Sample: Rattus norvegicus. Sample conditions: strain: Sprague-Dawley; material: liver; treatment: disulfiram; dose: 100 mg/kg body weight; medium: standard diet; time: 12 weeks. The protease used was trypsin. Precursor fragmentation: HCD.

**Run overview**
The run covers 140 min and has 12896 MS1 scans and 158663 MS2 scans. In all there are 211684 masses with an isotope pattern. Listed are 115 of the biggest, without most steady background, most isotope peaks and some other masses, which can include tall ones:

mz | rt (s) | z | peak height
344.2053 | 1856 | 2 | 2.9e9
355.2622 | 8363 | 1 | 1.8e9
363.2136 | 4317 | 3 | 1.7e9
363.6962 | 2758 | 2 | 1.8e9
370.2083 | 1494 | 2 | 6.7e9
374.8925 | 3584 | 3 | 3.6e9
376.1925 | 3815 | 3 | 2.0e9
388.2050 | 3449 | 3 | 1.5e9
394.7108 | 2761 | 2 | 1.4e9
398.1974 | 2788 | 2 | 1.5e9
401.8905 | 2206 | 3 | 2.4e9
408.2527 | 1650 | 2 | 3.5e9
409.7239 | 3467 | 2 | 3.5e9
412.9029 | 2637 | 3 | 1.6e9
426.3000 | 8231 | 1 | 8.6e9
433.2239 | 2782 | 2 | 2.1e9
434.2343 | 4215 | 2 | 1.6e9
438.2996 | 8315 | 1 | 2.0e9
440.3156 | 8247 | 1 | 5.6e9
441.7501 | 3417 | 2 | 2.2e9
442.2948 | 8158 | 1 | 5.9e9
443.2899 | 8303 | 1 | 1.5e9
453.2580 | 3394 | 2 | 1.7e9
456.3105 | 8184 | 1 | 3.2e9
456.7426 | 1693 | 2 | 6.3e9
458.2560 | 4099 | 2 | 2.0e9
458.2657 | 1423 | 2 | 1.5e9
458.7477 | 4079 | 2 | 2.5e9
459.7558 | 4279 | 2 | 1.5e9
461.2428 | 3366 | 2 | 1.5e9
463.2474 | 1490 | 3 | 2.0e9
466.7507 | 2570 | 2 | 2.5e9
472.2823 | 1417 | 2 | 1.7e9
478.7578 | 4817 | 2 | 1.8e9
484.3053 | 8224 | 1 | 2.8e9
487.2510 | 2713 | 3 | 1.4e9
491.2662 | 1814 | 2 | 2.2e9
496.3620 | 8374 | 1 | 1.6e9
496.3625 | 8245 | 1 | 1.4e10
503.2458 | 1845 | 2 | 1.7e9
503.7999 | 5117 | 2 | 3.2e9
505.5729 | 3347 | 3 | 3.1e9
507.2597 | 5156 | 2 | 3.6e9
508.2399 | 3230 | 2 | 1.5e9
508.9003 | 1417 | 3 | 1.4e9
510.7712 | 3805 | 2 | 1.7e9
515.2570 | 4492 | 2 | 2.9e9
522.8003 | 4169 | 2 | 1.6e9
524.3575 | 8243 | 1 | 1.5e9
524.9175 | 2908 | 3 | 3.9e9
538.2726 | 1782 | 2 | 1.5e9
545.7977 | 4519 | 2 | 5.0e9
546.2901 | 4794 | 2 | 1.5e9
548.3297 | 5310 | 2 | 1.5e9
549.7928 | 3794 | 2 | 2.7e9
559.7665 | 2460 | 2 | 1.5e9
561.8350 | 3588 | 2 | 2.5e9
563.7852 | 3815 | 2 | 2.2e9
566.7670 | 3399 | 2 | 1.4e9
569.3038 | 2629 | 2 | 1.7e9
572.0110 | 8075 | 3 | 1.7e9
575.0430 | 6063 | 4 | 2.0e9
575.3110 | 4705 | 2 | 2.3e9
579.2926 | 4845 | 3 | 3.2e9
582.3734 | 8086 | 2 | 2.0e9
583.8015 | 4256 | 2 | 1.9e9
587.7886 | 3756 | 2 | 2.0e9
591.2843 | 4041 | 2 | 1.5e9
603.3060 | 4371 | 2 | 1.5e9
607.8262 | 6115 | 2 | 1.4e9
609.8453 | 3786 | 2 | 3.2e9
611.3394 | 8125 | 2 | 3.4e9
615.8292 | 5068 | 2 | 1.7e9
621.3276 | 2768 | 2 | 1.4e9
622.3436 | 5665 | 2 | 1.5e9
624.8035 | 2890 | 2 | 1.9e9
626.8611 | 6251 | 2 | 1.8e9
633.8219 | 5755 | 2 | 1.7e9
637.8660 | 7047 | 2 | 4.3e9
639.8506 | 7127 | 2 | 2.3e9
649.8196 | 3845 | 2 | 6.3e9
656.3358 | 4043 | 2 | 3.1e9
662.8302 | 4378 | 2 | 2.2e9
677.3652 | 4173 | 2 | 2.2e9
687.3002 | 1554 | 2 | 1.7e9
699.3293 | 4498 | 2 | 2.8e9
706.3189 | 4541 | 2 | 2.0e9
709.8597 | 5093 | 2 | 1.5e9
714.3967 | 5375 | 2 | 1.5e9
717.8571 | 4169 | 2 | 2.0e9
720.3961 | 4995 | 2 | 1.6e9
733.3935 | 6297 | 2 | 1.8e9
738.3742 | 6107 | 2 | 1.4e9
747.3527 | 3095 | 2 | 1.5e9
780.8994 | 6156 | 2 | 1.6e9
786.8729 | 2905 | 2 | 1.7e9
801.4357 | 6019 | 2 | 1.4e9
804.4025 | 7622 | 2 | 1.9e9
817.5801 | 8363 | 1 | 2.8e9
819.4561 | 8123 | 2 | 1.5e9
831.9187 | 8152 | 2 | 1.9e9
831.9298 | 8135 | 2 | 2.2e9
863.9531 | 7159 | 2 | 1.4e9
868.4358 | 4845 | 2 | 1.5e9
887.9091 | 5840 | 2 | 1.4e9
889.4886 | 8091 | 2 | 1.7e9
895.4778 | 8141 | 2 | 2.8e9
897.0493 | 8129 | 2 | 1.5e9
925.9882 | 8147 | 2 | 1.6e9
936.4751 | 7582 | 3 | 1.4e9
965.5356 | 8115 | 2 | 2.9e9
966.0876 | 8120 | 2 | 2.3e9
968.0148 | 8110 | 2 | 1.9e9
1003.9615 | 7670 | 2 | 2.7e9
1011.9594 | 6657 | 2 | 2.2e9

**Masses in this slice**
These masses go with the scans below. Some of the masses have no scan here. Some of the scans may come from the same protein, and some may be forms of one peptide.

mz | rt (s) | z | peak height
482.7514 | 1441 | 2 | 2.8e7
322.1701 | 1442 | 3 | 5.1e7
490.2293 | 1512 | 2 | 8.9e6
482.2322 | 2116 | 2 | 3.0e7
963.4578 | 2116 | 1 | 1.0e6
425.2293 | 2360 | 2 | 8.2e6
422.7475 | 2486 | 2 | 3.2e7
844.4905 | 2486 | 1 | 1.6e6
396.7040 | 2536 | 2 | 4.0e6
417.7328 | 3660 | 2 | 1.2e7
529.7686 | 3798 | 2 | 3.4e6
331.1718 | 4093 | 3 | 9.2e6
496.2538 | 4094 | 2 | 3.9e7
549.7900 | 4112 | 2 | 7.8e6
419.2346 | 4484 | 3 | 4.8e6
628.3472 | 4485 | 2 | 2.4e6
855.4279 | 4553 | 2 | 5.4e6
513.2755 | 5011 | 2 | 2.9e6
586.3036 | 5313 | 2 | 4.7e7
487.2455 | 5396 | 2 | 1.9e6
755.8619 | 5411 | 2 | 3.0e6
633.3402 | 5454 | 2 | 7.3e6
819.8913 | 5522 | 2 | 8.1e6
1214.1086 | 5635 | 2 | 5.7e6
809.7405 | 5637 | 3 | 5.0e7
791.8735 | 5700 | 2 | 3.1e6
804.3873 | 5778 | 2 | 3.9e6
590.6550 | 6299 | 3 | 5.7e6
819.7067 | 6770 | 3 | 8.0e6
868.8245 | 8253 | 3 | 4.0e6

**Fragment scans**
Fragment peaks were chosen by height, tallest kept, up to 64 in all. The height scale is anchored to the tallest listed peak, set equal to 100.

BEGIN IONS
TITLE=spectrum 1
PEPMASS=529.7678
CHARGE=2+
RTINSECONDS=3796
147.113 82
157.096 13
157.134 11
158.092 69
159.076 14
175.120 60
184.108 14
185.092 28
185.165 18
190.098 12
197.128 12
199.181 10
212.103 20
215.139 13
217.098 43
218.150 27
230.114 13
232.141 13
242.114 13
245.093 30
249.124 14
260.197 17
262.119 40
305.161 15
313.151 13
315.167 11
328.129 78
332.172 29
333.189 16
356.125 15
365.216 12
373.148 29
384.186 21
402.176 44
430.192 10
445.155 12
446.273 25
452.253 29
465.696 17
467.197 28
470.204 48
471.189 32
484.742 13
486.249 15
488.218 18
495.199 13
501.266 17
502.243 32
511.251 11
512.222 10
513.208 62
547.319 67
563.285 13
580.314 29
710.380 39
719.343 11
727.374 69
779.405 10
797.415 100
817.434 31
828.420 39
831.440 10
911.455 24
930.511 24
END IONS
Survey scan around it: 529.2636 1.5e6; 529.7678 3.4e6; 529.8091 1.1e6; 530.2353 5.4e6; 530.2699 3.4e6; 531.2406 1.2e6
Proposed peptide: FNSYTLTGR
Match confidence: 99%
Protein: ATP synthase F(0) complex subunit k, mitochondrial (Atp5mk, Q9JJW3)
Ions assigned:
* 797.415 = y7
* 158.092 = y1-NH3
* 547.319 = y5
* 175.120 = y1
* 262.119 = b2
* 710.380 = y6
* 245.093 = b2-NH3
* 446.273 = y4
* 911.455 = y8
* 333.189 = y3
* 232.141 = y2
* 512.222 = b4
* 779.405 = y7-H2O

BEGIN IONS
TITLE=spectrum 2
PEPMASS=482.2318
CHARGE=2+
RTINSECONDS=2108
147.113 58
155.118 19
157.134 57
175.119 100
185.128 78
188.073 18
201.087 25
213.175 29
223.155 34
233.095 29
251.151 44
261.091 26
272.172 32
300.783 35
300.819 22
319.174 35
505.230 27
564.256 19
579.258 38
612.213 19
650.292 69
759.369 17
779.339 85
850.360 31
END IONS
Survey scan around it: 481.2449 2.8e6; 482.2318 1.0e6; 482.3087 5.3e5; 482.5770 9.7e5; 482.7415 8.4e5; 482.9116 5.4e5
Proposed peptide: LAEAMESGR
Match confidence: 99%
Protein: Hydroxyproline dehydrogenase (Prodh2, Q2V057)
Ions assigned:
* 175.119 = y1
* 779.339 = y7
* 185.128 = b2
* 650.292 = y6
* 157.134 = a2
* 579.258 = y5
* 319.174 = y3
* 850.360 = y8
* 233.095 = ME-CO internal
* 261.091 = ME internal
* 201.087 = AE internal

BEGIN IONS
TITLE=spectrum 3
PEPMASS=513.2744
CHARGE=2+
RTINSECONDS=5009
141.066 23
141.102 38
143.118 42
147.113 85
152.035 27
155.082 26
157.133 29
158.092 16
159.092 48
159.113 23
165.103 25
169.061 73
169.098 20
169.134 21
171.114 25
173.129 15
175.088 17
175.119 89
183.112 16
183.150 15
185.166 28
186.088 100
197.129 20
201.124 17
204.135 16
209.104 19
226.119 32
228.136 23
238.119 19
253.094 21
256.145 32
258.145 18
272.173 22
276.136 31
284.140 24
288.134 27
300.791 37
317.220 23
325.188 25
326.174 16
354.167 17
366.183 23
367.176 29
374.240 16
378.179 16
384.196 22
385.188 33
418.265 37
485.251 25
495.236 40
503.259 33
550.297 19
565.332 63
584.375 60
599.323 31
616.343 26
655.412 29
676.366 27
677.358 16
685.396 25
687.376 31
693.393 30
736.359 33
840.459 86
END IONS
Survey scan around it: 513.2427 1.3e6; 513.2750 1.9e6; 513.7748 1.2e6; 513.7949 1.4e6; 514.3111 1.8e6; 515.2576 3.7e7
Proposed peptide: GQFQFTGIK
Match confidence: 99%
Protein: ATP synthase F(0) complex subunit k, mitochondrial (Atp5mk, Q9JJW3)
Ions assigned:
* 186.088 = b2
* 840.459 = y7
* 147.113 = y1
* 169.061 = b2-NH3
* 565.332 = y5
* 418.265 = y4
* 693.393 = y6
* 676.366 = y6-NH3
* 317.220 = y3
* 201.124 = y4-NH3^2+
* 158.092 = a2

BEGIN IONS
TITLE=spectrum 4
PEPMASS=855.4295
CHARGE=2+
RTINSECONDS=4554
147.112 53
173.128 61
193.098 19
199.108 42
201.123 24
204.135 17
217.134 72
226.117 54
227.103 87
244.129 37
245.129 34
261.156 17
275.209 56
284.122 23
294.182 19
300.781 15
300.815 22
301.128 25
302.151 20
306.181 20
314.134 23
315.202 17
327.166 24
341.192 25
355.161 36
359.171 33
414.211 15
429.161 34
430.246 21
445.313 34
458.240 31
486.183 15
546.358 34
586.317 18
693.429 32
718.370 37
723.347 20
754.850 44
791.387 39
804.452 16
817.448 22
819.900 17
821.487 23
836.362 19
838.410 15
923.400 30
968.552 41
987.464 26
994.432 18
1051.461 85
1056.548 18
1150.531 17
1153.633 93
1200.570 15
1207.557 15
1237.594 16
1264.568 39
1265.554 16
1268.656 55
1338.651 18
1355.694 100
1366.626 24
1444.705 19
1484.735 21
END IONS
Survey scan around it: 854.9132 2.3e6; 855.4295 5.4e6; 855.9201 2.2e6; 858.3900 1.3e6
Proposed peptide: AGPESDGQFQFTGIKK
Match confidence: 99%
Protein: ATP synthase F(0) complex subunit k, mitochondrial (Atp5mk, Q9JJW3)
Ions assigned:
* 1355.694 = y12
* 1153.633 = y10
* 275.209 = y2
* 1268.656 = y11
* 226.117 = b3
* 147.112 = y1
* 968.552 = y8
* 791.387 = y14^2+
* 355.161 = b4
* 445.313 = y4
* 429.161 = PESD internal
* 546.358 = y5
* 693.429 = y6
* 327.166 = a4
* 821.487 = y7
* 284.122 = GPE internal
* 314.134 = PES internal
* 1484.735 = y13
* 1338.651 = y12-NH3
* 819.900 = y15^2+
* 804.452 = y7-NH3
* 1265.554 = b12
* 486.183 = PESDG internal

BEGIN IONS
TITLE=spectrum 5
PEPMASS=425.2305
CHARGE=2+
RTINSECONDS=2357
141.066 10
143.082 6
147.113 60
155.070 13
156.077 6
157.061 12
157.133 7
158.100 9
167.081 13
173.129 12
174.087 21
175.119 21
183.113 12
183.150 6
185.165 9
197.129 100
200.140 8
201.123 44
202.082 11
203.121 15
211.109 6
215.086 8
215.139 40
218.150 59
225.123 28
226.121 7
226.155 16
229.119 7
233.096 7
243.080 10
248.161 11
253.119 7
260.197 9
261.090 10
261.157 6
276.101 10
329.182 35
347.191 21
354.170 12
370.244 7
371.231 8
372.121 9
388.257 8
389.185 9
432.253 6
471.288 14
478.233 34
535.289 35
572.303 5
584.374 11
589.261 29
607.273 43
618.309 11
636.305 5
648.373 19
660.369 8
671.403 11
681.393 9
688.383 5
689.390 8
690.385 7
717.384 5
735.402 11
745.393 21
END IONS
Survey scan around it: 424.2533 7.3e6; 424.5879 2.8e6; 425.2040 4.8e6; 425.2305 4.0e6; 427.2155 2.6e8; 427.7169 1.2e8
Proposed peptide: NSLM[Oxidation]QLK
Match confidence: 99%
Protein: Hydroxyproline dehydrogenase (Prodh2, Q2V057)
Ions assigned:
* 147.113 = y1
* 535.289 = y4
* 174.087 = a2
* 648.373 = y5
* 471.288 = y4-CH4SO
* 671.403 = y6-CH4SO
* 735.402 = y6
* 202.082 = b2
* 584.374 = y5-CH4SO
* 260.197 = y2
* 388.257 = y3
* 371.231 = y3-NH3
* 370.244 = y3-H2O

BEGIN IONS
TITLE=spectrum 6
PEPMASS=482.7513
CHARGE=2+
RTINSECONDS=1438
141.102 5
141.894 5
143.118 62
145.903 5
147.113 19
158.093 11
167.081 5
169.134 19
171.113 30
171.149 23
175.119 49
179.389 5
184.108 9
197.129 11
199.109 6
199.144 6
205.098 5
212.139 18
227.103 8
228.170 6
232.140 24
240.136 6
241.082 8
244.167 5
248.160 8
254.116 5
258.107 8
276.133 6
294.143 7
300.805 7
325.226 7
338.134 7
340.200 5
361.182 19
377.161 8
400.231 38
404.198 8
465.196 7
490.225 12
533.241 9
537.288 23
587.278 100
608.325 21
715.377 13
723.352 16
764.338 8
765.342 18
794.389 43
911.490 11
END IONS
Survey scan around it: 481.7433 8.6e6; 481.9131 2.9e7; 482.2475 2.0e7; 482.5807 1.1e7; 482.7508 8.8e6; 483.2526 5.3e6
Proposed peptide: AVADAHGPAR
Match confidence: 99%
Protein: Hydroxyproline dehydrogenase (Prodh2, Q2V057)
Ions assigned:
* 143.118 = a2
* 175.119 = y1
* 794.389 = y8
* 400.231 = y4
* 171.113 = b2
* 537.288 = y5
* 608.325 = y6
* 723.352 = y7
* 158.093 = y1-NH3
* 258.107 = ADA internal
Apparently also in the isolation window: M[Oxidation]KQEPVKPEEGR (3+), giving y2 232.140, y3 361.182, b3 404.198, y4 490.225, b4 533.241, y5 587.278, y6 715.377, y8 911.490

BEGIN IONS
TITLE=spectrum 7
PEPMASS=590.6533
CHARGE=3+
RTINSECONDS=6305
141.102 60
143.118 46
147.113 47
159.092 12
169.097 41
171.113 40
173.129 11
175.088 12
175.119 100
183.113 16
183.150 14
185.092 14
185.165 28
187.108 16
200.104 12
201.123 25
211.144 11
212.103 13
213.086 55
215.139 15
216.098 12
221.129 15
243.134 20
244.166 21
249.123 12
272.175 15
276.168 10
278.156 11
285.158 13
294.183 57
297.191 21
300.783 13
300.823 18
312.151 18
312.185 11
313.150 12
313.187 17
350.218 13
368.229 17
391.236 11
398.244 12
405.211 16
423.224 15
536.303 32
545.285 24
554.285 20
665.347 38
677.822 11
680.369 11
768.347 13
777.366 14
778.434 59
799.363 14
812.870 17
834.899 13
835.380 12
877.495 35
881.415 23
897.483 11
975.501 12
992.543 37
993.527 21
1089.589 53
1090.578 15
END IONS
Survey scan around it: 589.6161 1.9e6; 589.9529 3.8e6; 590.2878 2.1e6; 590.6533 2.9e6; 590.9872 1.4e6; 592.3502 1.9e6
Proposed peptide: unknown

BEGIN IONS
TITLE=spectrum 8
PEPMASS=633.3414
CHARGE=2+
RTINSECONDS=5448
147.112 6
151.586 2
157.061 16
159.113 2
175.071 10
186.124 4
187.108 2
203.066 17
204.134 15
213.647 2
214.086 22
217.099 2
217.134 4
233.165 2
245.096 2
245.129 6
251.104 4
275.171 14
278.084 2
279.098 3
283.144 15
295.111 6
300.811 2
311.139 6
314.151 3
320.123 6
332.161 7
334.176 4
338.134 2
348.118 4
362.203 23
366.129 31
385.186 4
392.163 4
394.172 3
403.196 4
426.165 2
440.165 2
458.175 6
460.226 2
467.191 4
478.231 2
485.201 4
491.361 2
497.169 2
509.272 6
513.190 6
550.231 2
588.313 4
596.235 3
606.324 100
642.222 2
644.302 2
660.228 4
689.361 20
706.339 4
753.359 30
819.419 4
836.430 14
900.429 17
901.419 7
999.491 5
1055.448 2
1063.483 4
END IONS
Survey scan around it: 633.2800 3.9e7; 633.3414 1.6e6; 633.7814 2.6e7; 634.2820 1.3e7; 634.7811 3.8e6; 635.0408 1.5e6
Proposed peptide: SVFILGASGETGK
Match confidence: 55%
Protein: Protein HTATIP2 (Htatip2, B0BNF8), if the peptide is right
Ions assigned:
* 204.134 = y2
* 147.112 = y1
* 706.339 = y8
* 186.124 = y2-H2O
* 819.419 = y9
* 334.176 = b3
* 159.113 = a2
* 187.108 = b2
Apparently also in the isolation window: SDYFM[Oxidation]PFSAGK (2+), giving b2 203.066, y3 275.171, y4 362.203, b3 366.129, y5 509.272, y6 606.324, y7 753.359, y8 900.429

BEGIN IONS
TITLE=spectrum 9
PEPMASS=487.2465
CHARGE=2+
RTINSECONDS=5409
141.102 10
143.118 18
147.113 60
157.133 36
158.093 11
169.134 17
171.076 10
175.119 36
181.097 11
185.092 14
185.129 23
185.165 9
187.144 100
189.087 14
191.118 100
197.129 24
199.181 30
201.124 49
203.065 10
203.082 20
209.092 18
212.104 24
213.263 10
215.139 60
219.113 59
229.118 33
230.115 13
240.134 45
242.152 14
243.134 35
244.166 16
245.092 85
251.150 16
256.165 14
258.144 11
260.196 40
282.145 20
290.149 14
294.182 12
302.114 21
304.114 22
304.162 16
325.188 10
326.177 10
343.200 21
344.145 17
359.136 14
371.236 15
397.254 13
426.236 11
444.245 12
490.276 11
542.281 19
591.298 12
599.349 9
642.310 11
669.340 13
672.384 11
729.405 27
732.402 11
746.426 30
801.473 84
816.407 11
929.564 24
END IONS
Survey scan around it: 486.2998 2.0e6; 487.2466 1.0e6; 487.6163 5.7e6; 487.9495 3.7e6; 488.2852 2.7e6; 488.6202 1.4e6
Proposed peptide: FD[Dehydrated]GGAFHLK
Match confidence: 90%
Protein: Hydroxyproline dehydrogenase (Prodh2, Q2V057)
Ions assigned:
* 245.092 = b2
* 147.113 = y1
* 260.196 = y2
* 729.405 = y7
* 302.114 = b3
* 359.136 = b4
* 397.254 = y3
* 672.384 = y6

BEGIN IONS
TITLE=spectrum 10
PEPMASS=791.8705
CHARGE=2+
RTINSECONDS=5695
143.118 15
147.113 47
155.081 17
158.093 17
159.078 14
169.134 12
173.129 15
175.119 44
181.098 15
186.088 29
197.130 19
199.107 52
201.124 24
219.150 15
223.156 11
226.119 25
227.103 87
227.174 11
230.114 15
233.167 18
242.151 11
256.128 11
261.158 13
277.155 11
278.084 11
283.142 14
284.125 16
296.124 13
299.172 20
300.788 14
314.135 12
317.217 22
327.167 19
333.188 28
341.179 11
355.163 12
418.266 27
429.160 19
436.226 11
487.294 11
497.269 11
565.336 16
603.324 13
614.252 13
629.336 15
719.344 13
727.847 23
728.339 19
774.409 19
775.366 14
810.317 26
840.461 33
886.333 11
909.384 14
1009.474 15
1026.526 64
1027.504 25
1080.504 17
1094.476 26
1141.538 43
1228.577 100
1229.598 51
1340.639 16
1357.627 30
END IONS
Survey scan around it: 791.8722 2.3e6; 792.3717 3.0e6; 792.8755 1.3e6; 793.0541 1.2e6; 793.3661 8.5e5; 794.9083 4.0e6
Against scan 4, the neutral mass is about 127.12 Da lighter. Recurring here: scan 4's b3, b4 and y1. Shifted by that mass: scan 4's y10 to 1026.526 (y9 here), y11 to 1141.538 (y10 here), y12 to 1228.577 (y11 here), y13 to 1357.627 (y12 here).
Proposed peptide: AGPESDGQ[Deamidated]FQFTGIK
Match confidence: 95%
Protein: ATP synthase F(0) complex subunit k, mitochondrial (Atp5mk, Q9JJW3)
Ions assigned:
* 1228.577 = y11
* 1026.526 = y9
* 147.113 = y1
* 1141.538 = y10
* 840.461 = y7
* 1357.627 = y12
* 418.266 = y4
* 226.119 = b3
* 727.847 = y13^2+
* 317.217 = y3
* 327.167 = a4
* 429.160 = PESD internal
* 565.336 = y5
* 284.125 = GPE internal
* 614.252 = b7
* 296.124 = PES-H2O internal
* 355.163 = b4
* 314.135 = PES internal

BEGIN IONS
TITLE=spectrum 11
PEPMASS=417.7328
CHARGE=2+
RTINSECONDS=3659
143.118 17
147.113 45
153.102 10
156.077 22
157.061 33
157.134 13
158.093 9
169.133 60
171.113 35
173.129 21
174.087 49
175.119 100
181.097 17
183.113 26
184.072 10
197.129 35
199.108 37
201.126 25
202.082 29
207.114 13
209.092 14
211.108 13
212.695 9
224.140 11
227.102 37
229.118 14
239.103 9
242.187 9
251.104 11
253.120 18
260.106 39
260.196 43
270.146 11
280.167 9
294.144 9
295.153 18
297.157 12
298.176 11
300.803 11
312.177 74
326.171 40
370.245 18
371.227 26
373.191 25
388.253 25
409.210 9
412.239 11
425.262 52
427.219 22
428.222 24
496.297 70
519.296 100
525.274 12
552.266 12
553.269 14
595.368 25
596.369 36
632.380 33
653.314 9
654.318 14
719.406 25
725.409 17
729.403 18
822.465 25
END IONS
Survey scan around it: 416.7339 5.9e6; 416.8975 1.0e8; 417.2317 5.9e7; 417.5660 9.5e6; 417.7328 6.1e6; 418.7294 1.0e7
Proposed peptide: NSLMQLK picked at isotope +1
Match confidence: 99%
Protein: Hydroxyproline dehydrogenase (Prodh2, Q2V057)
Ions assigned:
* 519.296 = y4
* 174.087 = a2
* 147.113 = y1
* 260.196 = y2
* 632.380 = y5
* 202.082 = b2
* 371.227 = y3-NH3
* 373.191 = LMQ internal
* 388.253 = y3
* 719.406 = y6
* 370.245 = y3-H2O
* 297.157 = b3-H2O
* 184.072 = b2-H2O
* 242.187 = y2-H2O

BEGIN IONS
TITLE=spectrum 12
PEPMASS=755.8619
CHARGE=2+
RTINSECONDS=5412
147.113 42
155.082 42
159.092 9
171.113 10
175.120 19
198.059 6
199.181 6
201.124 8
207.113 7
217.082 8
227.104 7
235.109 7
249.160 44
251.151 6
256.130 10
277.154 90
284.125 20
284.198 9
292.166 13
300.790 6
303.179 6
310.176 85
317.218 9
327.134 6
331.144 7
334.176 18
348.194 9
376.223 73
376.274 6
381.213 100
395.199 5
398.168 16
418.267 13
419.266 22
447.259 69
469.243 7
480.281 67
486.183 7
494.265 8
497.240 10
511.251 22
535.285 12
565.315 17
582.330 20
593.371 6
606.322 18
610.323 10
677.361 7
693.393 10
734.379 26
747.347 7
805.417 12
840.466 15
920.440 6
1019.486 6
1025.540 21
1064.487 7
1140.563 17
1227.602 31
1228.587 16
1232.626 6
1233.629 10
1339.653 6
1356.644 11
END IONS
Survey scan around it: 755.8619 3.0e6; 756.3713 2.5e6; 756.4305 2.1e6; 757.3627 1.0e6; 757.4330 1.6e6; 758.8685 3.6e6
Against scan 3, the neutral mass is about 485.17 Da heavier. Recurring here: that scan's y1, y3, y4, y6 and y7.
Proposed peptide: GPESDGQFQFTGIK
Match confidence: 99%
Protein: ATP synthase F(0) complex subunit k, mitochondrial (Atp5mk, Q9JJW3)
Ions assigned:
* 147.113 = y1
* 155.082 = b2
* 1227.602 = y11
* 1025.540 = y9
* 284.125 = b3
* 1140.563 = y10
* 840.466 = y7
* 418.267 = y4
* 1356.644 = y12
* 693.393 = y6
* 256.130 = a3
* 317.218 = y3
* 486.183 = b5
* 747.347 = precursor-NH3^2+

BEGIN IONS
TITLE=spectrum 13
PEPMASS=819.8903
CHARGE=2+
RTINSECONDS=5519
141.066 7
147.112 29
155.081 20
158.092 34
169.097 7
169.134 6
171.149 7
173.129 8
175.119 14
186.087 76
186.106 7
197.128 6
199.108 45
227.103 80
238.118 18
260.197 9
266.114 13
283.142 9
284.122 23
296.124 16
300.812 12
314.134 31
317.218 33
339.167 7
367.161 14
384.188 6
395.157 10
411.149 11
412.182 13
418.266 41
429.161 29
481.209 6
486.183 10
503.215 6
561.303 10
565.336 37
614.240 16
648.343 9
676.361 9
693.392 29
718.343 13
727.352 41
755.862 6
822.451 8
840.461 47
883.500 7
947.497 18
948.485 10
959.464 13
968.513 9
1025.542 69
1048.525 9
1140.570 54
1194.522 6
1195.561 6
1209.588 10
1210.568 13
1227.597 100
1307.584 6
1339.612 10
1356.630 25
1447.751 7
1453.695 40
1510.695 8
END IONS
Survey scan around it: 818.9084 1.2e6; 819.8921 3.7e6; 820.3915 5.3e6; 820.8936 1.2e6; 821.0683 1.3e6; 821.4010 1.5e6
Against scan 10, this peptide measures about 56.04 Da heavier. Shared peaks include scan 10's y1, y3, y4, y5 and y7. Moved by the same mass, divided by the ion's charge: that scan's y13^2+ to 755.862 (y14^2+ here).
Proposed peptide: [Carbamidomethyl]-AGPESDGQFQFTGIK
Match confidence: 85%
Protein: ATP synthase F(0) complex subunit k, mitochondrial (Atp5mk, Q9JJW3)
Ions assigned:
* 1227.597 = y11
* 227.103 = PE internal
* 186.087 = b2
* 1025.542 = y9
* 1140.570 = y10
* 840.461 = y7
* 199.108 = PE-CO internal
* 418.266 = y4
* 727.352 = y13^2+
* 1453.695 = y13
* 565.336 = y5
* 158.092 = a2
* 317.218 = y3
* 314.134 = PES internal
* 429.161 = PESD internal
* 147.112 = y1
* 693.392 = y6
* 284.122 = GPE internal
* 155.081 = GP internal
* 296.124 = PES-H2O internal
* 614.240 = b6
* 412.182 = b4
* 266.114 = GPE-H2O internal
* 718.343 = y13-H2O^2+
* 1210.568 = y11-NH3
* 486.183 = PESDG internal
* 1209.588 = y11-H2O
* 1339.612 = y12-NH3
* 260.197 = y2
* 968.513 = y8
* 676.361 = y6-NH3
* 283.142 = b3
* 822.451 = y7-H2O
* 481.209 = b5-H2O
* 384.188 = a4
* 755.862 = y14^2+

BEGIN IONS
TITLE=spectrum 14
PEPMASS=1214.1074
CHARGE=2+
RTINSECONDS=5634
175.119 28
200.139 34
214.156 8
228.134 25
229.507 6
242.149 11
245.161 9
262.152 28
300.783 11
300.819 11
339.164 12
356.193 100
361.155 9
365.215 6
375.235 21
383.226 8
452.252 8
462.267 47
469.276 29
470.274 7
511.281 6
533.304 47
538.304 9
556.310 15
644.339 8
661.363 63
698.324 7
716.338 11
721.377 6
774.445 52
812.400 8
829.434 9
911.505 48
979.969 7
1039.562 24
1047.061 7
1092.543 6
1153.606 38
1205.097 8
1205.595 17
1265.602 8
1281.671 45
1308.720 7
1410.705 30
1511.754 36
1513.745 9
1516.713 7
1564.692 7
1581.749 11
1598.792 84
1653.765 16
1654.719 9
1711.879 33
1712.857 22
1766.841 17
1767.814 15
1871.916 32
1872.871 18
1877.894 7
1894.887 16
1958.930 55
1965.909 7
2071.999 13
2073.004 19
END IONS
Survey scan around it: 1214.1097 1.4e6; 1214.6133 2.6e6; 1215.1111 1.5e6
Proposed peptide: NLQLSC[Carbamidomethyl]LSTEQNQHLQASLSR
Match confidence: 99%
Protein: Hydroxyproline dehydrogenase (Prodh2, Q2V057)
Ions assigned:
* 356.193 = b3
* 1598.792 = y14
* 661.363 = y6
* 1958.930 = y17
* 774.445 = y7
* 911.505 = y8
* 533.304 = y5
* 462.267 = y4
* 1281.671 = y11
* 1153.606 = y10
* 1511.754 = y13
* 200.139 = a2
* 1711.879 = y15
* 1871.916 = y16
* 1410.705 = y12
* 469.276 = b4
* 262.152 = y2
* 175.119 = y1
* 228.134 = b2
* 1039.562 = y9
* 375.235 = y3
* 2073.004 = y18 13C
* 1766.841 = b15
* 1205.595 = precursor-NH3^2+
* 1653.765 = b14
* 556.310 = b5
* 2071.999 = y18
* 339.164 = b3-NH3
* 242.149 = LQ internal
* 716.338 = b6
* 1581.749 = y14-NH3
* 361.155 = LSC[Carbamidomethyl] internal
* 1205.097 = precursor-H2O^2+
* 644.339 = y6-NH3
* 812.400 = b7-NH3
* 452.252 = b4-NH3
* 214.156 = LQ-CO internal
* 979.969 = y17^2+
* 1516.713 = b13
* 698.324 = b6-H2O
* 1877.894 = b16-NH3

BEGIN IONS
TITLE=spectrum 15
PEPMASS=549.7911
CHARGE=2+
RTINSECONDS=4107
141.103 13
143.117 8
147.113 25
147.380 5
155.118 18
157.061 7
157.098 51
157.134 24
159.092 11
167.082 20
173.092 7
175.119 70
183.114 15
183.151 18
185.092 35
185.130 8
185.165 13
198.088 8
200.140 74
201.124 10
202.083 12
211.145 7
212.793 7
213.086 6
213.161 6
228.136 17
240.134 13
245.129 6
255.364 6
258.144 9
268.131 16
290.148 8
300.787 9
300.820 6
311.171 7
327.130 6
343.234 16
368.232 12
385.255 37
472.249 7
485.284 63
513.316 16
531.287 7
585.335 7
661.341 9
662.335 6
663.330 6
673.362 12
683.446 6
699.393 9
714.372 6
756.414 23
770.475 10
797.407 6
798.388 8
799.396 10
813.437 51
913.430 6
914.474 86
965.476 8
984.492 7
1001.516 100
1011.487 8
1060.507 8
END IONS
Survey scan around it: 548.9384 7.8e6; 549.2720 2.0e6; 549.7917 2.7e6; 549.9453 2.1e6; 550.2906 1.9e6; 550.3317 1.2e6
Proposed peptide: PSTGGWQPLR
Match confidence: 99%
Protein: Hydroxyproline dehydrogenase (Prodh2, Q2V057)
Ions assigned:
* 1001.516 = y9
* 175.119 = y1
* 813.437 = y7
* 157.098 = a2
* 385.255 = y3
* 185.092 = b2
* 756.414 = y6
* 167.082 = b2-H2O
* 183.151 = PL-CO internal
* 513.316 = y4
* 268.131 = b3-H2O
* 368.232 = y3-NH3
* 159.092 = Imm-W
* 699.393 = y5
* 258.144 = a3
* 984.492 = y9-NH3
* 211.145 = PL internal

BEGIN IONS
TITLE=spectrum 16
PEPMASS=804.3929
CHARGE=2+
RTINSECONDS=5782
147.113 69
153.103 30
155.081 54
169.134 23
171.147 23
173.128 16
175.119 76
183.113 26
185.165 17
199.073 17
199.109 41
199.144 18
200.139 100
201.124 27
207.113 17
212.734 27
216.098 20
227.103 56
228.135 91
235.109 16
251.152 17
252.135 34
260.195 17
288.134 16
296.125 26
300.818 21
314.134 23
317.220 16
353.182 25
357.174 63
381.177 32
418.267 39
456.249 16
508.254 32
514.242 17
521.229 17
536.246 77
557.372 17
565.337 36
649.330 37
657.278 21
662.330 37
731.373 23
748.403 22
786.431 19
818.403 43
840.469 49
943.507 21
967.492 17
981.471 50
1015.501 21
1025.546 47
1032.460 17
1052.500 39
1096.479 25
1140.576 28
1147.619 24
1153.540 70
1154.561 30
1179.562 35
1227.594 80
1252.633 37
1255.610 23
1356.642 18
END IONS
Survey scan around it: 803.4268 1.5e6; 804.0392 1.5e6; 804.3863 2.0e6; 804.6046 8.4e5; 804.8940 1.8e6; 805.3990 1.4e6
Compared with scan 13, the neutral mass is about 30.99 Da lighter. Shared peaks include scan 13's y2, y3, y4, y5, y7, y9, y10 and y11. Moved by the same mass: scan 13's b4 to 381.177.
Proposed peptide: [Delta:H(2)C(2)]-AGPESDGQFQFTGIK
Match confidence: 90%
Protein: ATP synthase F(0) complex subunit k, mitochondrial (Atp5mk, Q9JJW3)
Ions assigned:
* 1227.594 = y11
* 147.113 = y1
* 155.081 = b2
* 840.469 = y7
* 1025.546 = y9
* 418.267 = y4
* 565.337 = y5
* 252.135 = b3
* 381.177 = b4
* 1140.576 = y10
* 296.125 = PES-H2O internal
* 353.182 = a4
* 314.134 = PES internal
* 1356.642 = y12
* 260.195 = y2
* 317.220 = y3

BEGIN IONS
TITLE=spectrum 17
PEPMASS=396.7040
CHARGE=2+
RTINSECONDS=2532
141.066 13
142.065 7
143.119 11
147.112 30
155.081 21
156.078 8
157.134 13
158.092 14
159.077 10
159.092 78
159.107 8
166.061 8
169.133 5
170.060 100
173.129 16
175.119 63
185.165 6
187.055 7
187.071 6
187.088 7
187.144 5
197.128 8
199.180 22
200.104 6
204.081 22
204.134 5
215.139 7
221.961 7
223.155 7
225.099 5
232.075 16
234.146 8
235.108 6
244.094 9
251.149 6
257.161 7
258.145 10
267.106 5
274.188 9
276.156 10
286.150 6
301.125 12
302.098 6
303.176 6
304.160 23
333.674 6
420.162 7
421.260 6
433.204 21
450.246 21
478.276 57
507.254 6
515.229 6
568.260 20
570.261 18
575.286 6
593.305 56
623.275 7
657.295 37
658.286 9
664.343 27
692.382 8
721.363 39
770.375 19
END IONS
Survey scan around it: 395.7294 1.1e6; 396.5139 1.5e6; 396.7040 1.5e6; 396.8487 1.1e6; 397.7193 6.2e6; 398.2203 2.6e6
Proposed peptide: AGADGFVR
Match confidence: 99%
Protein: Protein HTATIP2 (Htatip2, B0BNF8)
Ions assigned:
* 175.119 = y1
* 478.276 = y4
* 593.305 = y5
* 721.363 = y7
* 664.343 = y6
* 158.092 = y1-NH3
* 244.094 = GAD internal
* 274.188 = y2
* 257.161 = y2-NH3
* 200.104 = b3
* 421.260 = y3

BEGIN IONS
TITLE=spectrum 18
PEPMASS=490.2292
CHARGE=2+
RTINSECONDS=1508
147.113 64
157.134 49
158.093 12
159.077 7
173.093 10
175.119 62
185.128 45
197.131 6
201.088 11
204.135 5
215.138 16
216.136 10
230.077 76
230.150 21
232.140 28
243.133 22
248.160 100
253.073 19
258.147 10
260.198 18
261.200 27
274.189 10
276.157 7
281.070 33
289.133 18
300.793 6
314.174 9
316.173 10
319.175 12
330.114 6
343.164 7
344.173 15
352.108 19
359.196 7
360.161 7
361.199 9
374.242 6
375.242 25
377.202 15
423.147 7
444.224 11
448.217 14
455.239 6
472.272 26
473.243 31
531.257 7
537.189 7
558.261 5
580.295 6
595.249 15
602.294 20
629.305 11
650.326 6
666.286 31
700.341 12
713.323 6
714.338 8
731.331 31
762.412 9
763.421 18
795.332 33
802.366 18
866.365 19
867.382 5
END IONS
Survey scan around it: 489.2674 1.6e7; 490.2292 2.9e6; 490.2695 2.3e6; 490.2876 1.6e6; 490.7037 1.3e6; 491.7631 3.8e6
Relative to scan 2, the neutral mass is about 15.99 Da heavier. The peaks in common include scan 2's b2, y1 and y3. Shifted by that mass: scan 2's y5 to 595.249, y6 to 666.286, y7 to 795.332, y8 to 866.365.
Proposed peptide: LAEAM[Oxidation]ESGR
Match confidence: 99%
Protein: Hydroxyproline dehydrogenase (Prodh2, Q2V057)
Ions assigned:
* 175.119 = y1
* 157.134 = a2
* 185.128 = b2
* 795.332 = y7
* 666.286 = y6
* 731.331 = y7-CH4SO
* 232.140 = y2
* 866.365 = y8
* 802.366 = y8-CH4SO
* 595.249 = y5
* 448.217 = y4
* 158.093 = y1-NH3
* 319.175 = y3
* 314.174 = b3

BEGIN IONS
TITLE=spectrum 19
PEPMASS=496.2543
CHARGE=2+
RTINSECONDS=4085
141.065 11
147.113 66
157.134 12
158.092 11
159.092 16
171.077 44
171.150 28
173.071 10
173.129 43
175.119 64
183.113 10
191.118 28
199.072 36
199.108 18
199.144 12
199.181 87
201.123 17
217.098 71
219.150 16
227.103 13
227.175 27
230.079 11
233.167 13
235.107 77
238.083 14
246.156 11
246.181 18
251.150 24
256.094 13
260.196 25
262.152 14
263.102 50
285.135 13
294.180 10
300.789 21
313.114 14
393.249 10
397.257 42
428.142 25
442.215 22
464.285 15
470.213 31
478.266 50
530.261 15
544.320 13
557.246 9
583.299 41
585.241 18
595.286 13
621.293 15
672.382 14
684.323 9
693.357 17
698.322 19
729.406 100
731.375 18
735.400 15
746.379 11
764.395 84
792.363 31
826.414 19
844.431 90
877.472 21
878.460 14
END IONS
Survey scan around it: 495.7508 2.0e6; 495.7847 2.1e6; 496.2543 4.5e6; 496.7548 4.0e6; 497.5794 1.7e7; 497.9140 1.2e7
Against scan 9, the neutral mass is about 18.02 Da heavier. Shared peaks include that scan's y1, y2, y3, y6 and y7. Moved by the same mass: that scan's b2 to 263.102.
Proposed peptide: FDGGAFHLK
Match confidence: 99%
Protein: Hydroxyproline dehydrogenase (Prodh2, Q2V057)
Ions assigned:
* 729.406 = y7
* 844.431 = y8
* 235.107 = a2
* 147.113 = y1
* 263.102 = b2
* 397.257 = y3
* 260.196 = y2
* 826.414 = y8-H2O
* 672.382 = y6
* 544.320 = y4
* 230.079 = DGG internal

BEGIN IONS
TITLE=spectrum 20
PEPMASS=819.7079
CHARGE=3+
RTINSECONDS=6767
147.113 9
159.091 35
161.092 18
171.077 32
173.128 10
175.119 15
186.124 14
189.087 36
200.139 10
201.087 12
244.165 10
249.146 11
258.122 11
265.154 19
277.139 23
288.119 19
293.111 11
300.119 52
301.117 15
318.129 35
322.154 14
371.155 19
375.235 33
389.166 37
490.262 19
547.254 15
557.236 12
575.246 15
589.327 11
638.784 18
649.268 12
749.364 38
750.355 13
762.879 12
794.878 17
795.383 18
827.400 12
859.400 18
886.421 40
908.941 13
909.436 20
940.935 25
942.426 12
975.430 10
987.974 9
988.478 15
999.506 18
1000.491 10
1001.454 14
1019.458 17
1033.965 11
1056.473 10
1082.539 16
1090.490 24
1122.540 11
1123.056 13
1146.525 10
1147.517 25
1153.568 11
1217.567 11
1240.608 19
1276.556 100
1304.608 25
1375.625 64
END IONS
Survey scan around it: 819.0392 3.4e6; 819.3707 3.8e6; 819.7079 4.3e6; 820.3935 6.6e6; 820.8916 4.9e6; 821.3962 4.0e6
Proposed peptide: TSEAWYEGNLSAM[Oxidation]LHC[Carbamidomethyl]VDLSR picked at isotope +2
Match confidence: 99%
Protein: Hydroxyproline dehydrogenase (Prodh2, Q2V057)
Ions assigned:
* 300.119 = b3-H2O
* 886.421 = y7
* 749.364 = y6
* 389.166 = b4
* 189.087 = b2
* 318.129 = b3
* 159.091 = Imm-W
* 375.235 = y3
* 171.077 = b2-H2O
* 940.935 = y16^2+
* 1304.608 = y11
* 909.436 = y16-CH4SO^2+ 13C
* 1240.608 = y11-CH4SO
* 288.119 = SEA internal
* 490.262 = y4
* 371.155 = b4-H2O
* 161.092 = a2
* 795.383 = y14^2+ 13C
* 859.400 = y15^2+
* 999.506 = y8
* 794.878 = y14^2+
* 1082.539 = y9-CH4SO
* 175.119 = y1
* 575.246 = b5
* 547.254 = a5
* 908.941 = y16-CH4SO^2+
* 557.236 = b5-H2O
* 827.400 = y15-CH4SO^2+
* 201.087 = EA internal
* 762.879 = y14-CH4SO^2+
* 1033.965 = y17^2+
* 1217.567 = y10
* 589.327 = y5
* 258.122 = AW internal
* 293.111 = YE internal
* 1146.525 = y9

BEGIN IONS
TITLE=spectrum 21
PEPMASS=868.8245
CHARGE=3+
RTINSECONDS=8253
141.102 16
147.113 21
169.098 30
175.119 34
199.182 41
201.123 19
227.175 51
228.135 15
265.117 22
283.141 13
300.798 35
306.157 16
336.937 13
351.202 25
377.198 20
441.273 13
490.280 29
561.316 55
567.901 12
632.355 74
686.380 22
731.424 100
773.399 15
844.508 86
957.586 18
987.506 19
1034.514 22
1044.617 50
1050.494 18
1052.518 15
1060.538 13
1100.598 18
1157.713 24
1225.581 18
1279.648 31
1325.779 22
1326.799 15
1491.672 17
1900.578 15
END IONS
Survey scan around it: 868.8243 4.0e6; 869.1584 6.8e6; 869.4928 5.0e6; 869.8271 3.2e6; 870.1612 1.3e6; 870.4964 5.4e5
Proposed peptide: LLVDAEYTFINPALSLLVAALAMR
Match confidence: 99%
Protein: Hydroxyproline dehydrogenase (Prodh2, Q2V057)
Ions assigned:
* 731.424 = y7
* 844.508 = y8
* 632.355 = y6
* 561.316 = y5
* 227.175 = b2
* 1044.617 = y10
* 199.182 = a2
* 175.119 = y1
* 1279.648 = b11
* 169.098 = PA internal
* 490.280 = y4
* 1157.713 = y11
* 1325.779 = y13
* 265.117 = YT internal
* 1034.514 = b9-H2O
* 377.198 = y3
* 201.123 = LS internal
* 957.586 = y9
* 306.157 = y2
* 141.102 = PA-CO internal
* 1052.518 = b9
* 228.135 = IN internal
* 283.141 = NPA internal
* 441.273 = b4

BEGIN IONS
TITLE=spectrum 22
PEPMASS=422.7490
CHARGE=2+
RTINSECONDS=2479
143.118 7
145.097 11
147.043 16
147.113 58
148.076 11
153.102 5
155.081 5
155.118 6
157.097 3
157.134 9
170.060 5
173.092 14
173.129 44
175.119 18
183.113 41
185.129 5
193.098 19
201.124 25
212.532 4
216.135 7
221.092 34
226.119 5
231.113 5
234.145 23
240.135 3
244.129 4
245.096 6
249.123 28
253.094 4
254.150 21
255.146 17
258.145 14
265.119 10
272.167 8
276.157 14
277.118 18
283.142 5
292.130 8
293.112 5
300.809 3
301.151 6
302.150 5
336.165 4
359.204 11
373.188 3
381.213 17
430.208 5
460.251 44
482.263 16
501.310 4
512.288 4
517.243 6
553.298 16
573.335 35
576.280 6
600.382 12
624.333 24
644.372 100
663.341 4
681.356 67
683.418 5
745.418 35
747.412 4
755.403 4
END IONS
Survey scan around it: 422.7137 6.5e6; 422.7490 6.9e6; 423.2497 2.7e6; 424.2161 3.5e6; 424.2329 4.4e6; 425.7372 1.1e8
Proposed peptide: VTALTSPR
Match confidence: 99%
Protein: Hydroxyproline dehydrogenase (Prodh2, Q2V057)
Ions assigned:
* 644.372 = y6
* 173.129 = a2
* 460.251 = y4
* 183.113 = b2-H2O
* 745.418 = y7
* 201.124 = b2
* 254.150 = b3-H2O
* 175.119 = y1
* 255.146 = y2-NH3
* 173.092 = TA internal
* 145.097 = TA-CO internal
* 359.204 = y3
* 157.134 = AL-CO internal
* 185.129 = AL internal
* 155.081 = TA-H2O internal
Apparently also in the isolation window: YGAATFSK (2+), giving y1 147.113, b2 221.092, y2 234.145, b3 292.130, y3 381.213, y4 482.263, y5 553.298, y6 624.333, y7 681.356

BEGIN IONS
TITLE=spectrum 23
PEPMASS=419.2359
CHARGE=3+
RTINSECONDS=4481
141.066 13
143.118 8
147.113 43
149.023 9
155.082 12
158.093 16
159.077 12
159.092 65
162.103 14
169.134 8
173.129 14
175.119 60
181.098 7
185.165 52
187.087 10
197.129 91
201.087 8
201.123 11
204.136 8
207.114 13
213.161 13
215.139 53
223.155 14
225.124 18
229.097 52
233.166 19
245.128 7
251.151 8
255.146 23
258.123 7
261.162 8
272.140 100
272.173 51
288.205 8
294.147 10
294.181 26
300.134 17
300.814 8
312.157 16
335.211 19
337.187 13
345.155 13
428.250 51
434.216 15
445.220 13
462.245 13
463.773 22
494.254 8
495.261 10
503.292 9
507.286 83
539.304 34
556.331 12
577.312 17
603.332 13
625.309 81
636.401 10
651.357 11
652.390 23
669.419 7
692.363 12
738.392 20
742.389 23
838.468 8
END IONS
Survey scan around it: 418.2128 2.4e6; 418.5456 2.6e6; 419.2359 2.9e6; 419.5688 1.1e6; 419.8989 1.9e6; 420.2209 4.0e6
Proposed peptide: ELSAWIQRPR
Match confidence: 99%
Protein: Hydroxyproline dehydrogenase (Prodh2, Q2V057)
Ions assigned:
* 507.286 = y8^2+
* 159.092 = Imm-W
* 175.119 = y1
* 215.139 = a2
* 272.173 = y2
* 428.250 = y6^2+
* 539.304 = y4-NH3
* 255.146 = y2-NH3
* 652.390 = y5-NH3
* 463.773 = y7^2+
* 335.211 = y5^2+
* 225.124 = b2-H2O
* 312.157 = b3-H2O
* 158.093 = y1-NH3
* 345.155 = SAW internal
* 556.331 = y4
* 838.468 = y6-NH3
* 669.419 = y5

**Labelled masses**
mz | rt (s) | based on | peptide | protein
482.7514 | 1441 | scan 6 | AVADAHGPAR | Prodh2
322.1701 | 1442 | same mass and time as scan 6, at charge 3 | AVADAHGPAR | Prodh2
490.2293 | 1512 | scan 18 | LAEAM[Oxidation]ESGR | Prodh2
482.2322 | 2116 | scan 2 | LAEAMESGR | Prodh2
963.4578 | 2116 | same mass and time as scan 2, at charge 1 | LAEAMESGR | Prodh2
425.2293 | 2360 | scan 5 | NSLM[Oxidation]QLK | Prodh2
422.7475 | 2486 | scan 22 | VTALTSPR | Prodh2
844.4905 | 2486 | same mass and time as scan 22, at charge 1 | VTALTSPR | Prodh2
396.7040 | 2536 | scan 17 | AGADGFVR | Htatip2
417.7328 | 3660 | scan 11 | NSLMQLK picked at isotope +1 | Prodh2
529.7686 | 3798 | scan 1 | FNSYTLTGR | Atp5mk
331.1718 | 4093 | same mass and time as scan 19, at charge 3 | FDGGAFHLK | Prodh2
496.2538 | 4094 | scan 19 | FDGGAFHLK | Prodh2
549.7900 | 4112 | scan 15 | PSTGGWQPLR | Prodh2
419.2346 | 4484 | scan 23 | ELSAWIQRPR | Prodh2
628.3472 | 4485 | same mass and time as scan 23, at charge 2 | ELSAWIQRPR | Prodh2
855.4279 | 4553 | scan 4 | AGPESDGQFQFTGIKK | Atp5mk
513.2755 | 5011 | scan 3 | GQFQFTGIK | Atp5mk
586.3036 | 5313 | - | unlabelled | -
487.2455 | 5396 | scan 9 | FD[Dehydrated]GGAFHLK | Prodh2
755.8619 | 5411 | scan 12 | GPESDGQFQFTGIK | Atp5mk
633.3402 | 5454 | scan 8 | SVFILGASGETGK (uncertain) | Htatip2, if the peptide is right
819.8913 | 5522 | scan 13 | [Carbamidomethyl]-AGPESDGQFQFTGIK | Atp5mk
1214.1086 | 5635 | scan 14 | NLQLSC[Carbamidomethyl]LSTEQNQHLQASLSR | Prodh2
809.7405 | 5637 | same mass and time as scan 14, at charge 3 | NLQLSC[Carbamidomethyl]LSTEQNQHLQASLSR | Prodh2
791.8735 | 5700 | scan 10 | AGPESDGQ[Deamidated]FQFTGIK | Atp5mk
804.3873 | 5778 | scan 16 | [Delta:H(2)C(2)]-AGPESDGQFQFTGIK | Atp5mk
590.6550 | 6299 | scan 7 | unlabelled | -
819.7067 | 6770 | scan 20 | TSEAWYEGNLSAM[Oxidation]LHC[Carbamidomethyl]VDLSR picked at isotope +2 | Prodh2
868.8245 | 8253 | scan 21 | LLVDAEYTFINPALSLLVAALAMR | Prodh2

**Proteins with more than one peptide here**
- Scans 1, 3, 4, 10, 12, 13 and 16: 5 peptides of ATP synthase F(0) complex subunit k, mitochondrial (Atp5mk, Q9JJW3). These scans cover residues 2-17 and 19-27 of its 58 residues.
- Scans 2, 5, 6, 9, 11, 14, 15, 18, 19, 20, 21, 22 and 23: 10 peptides of Hydroxyproline dehydrogenase (Prodh2, Q2V057). These scans cover residues 14-32, 123-168, 172-181, 191-220 and 235-258 of its 456 residues.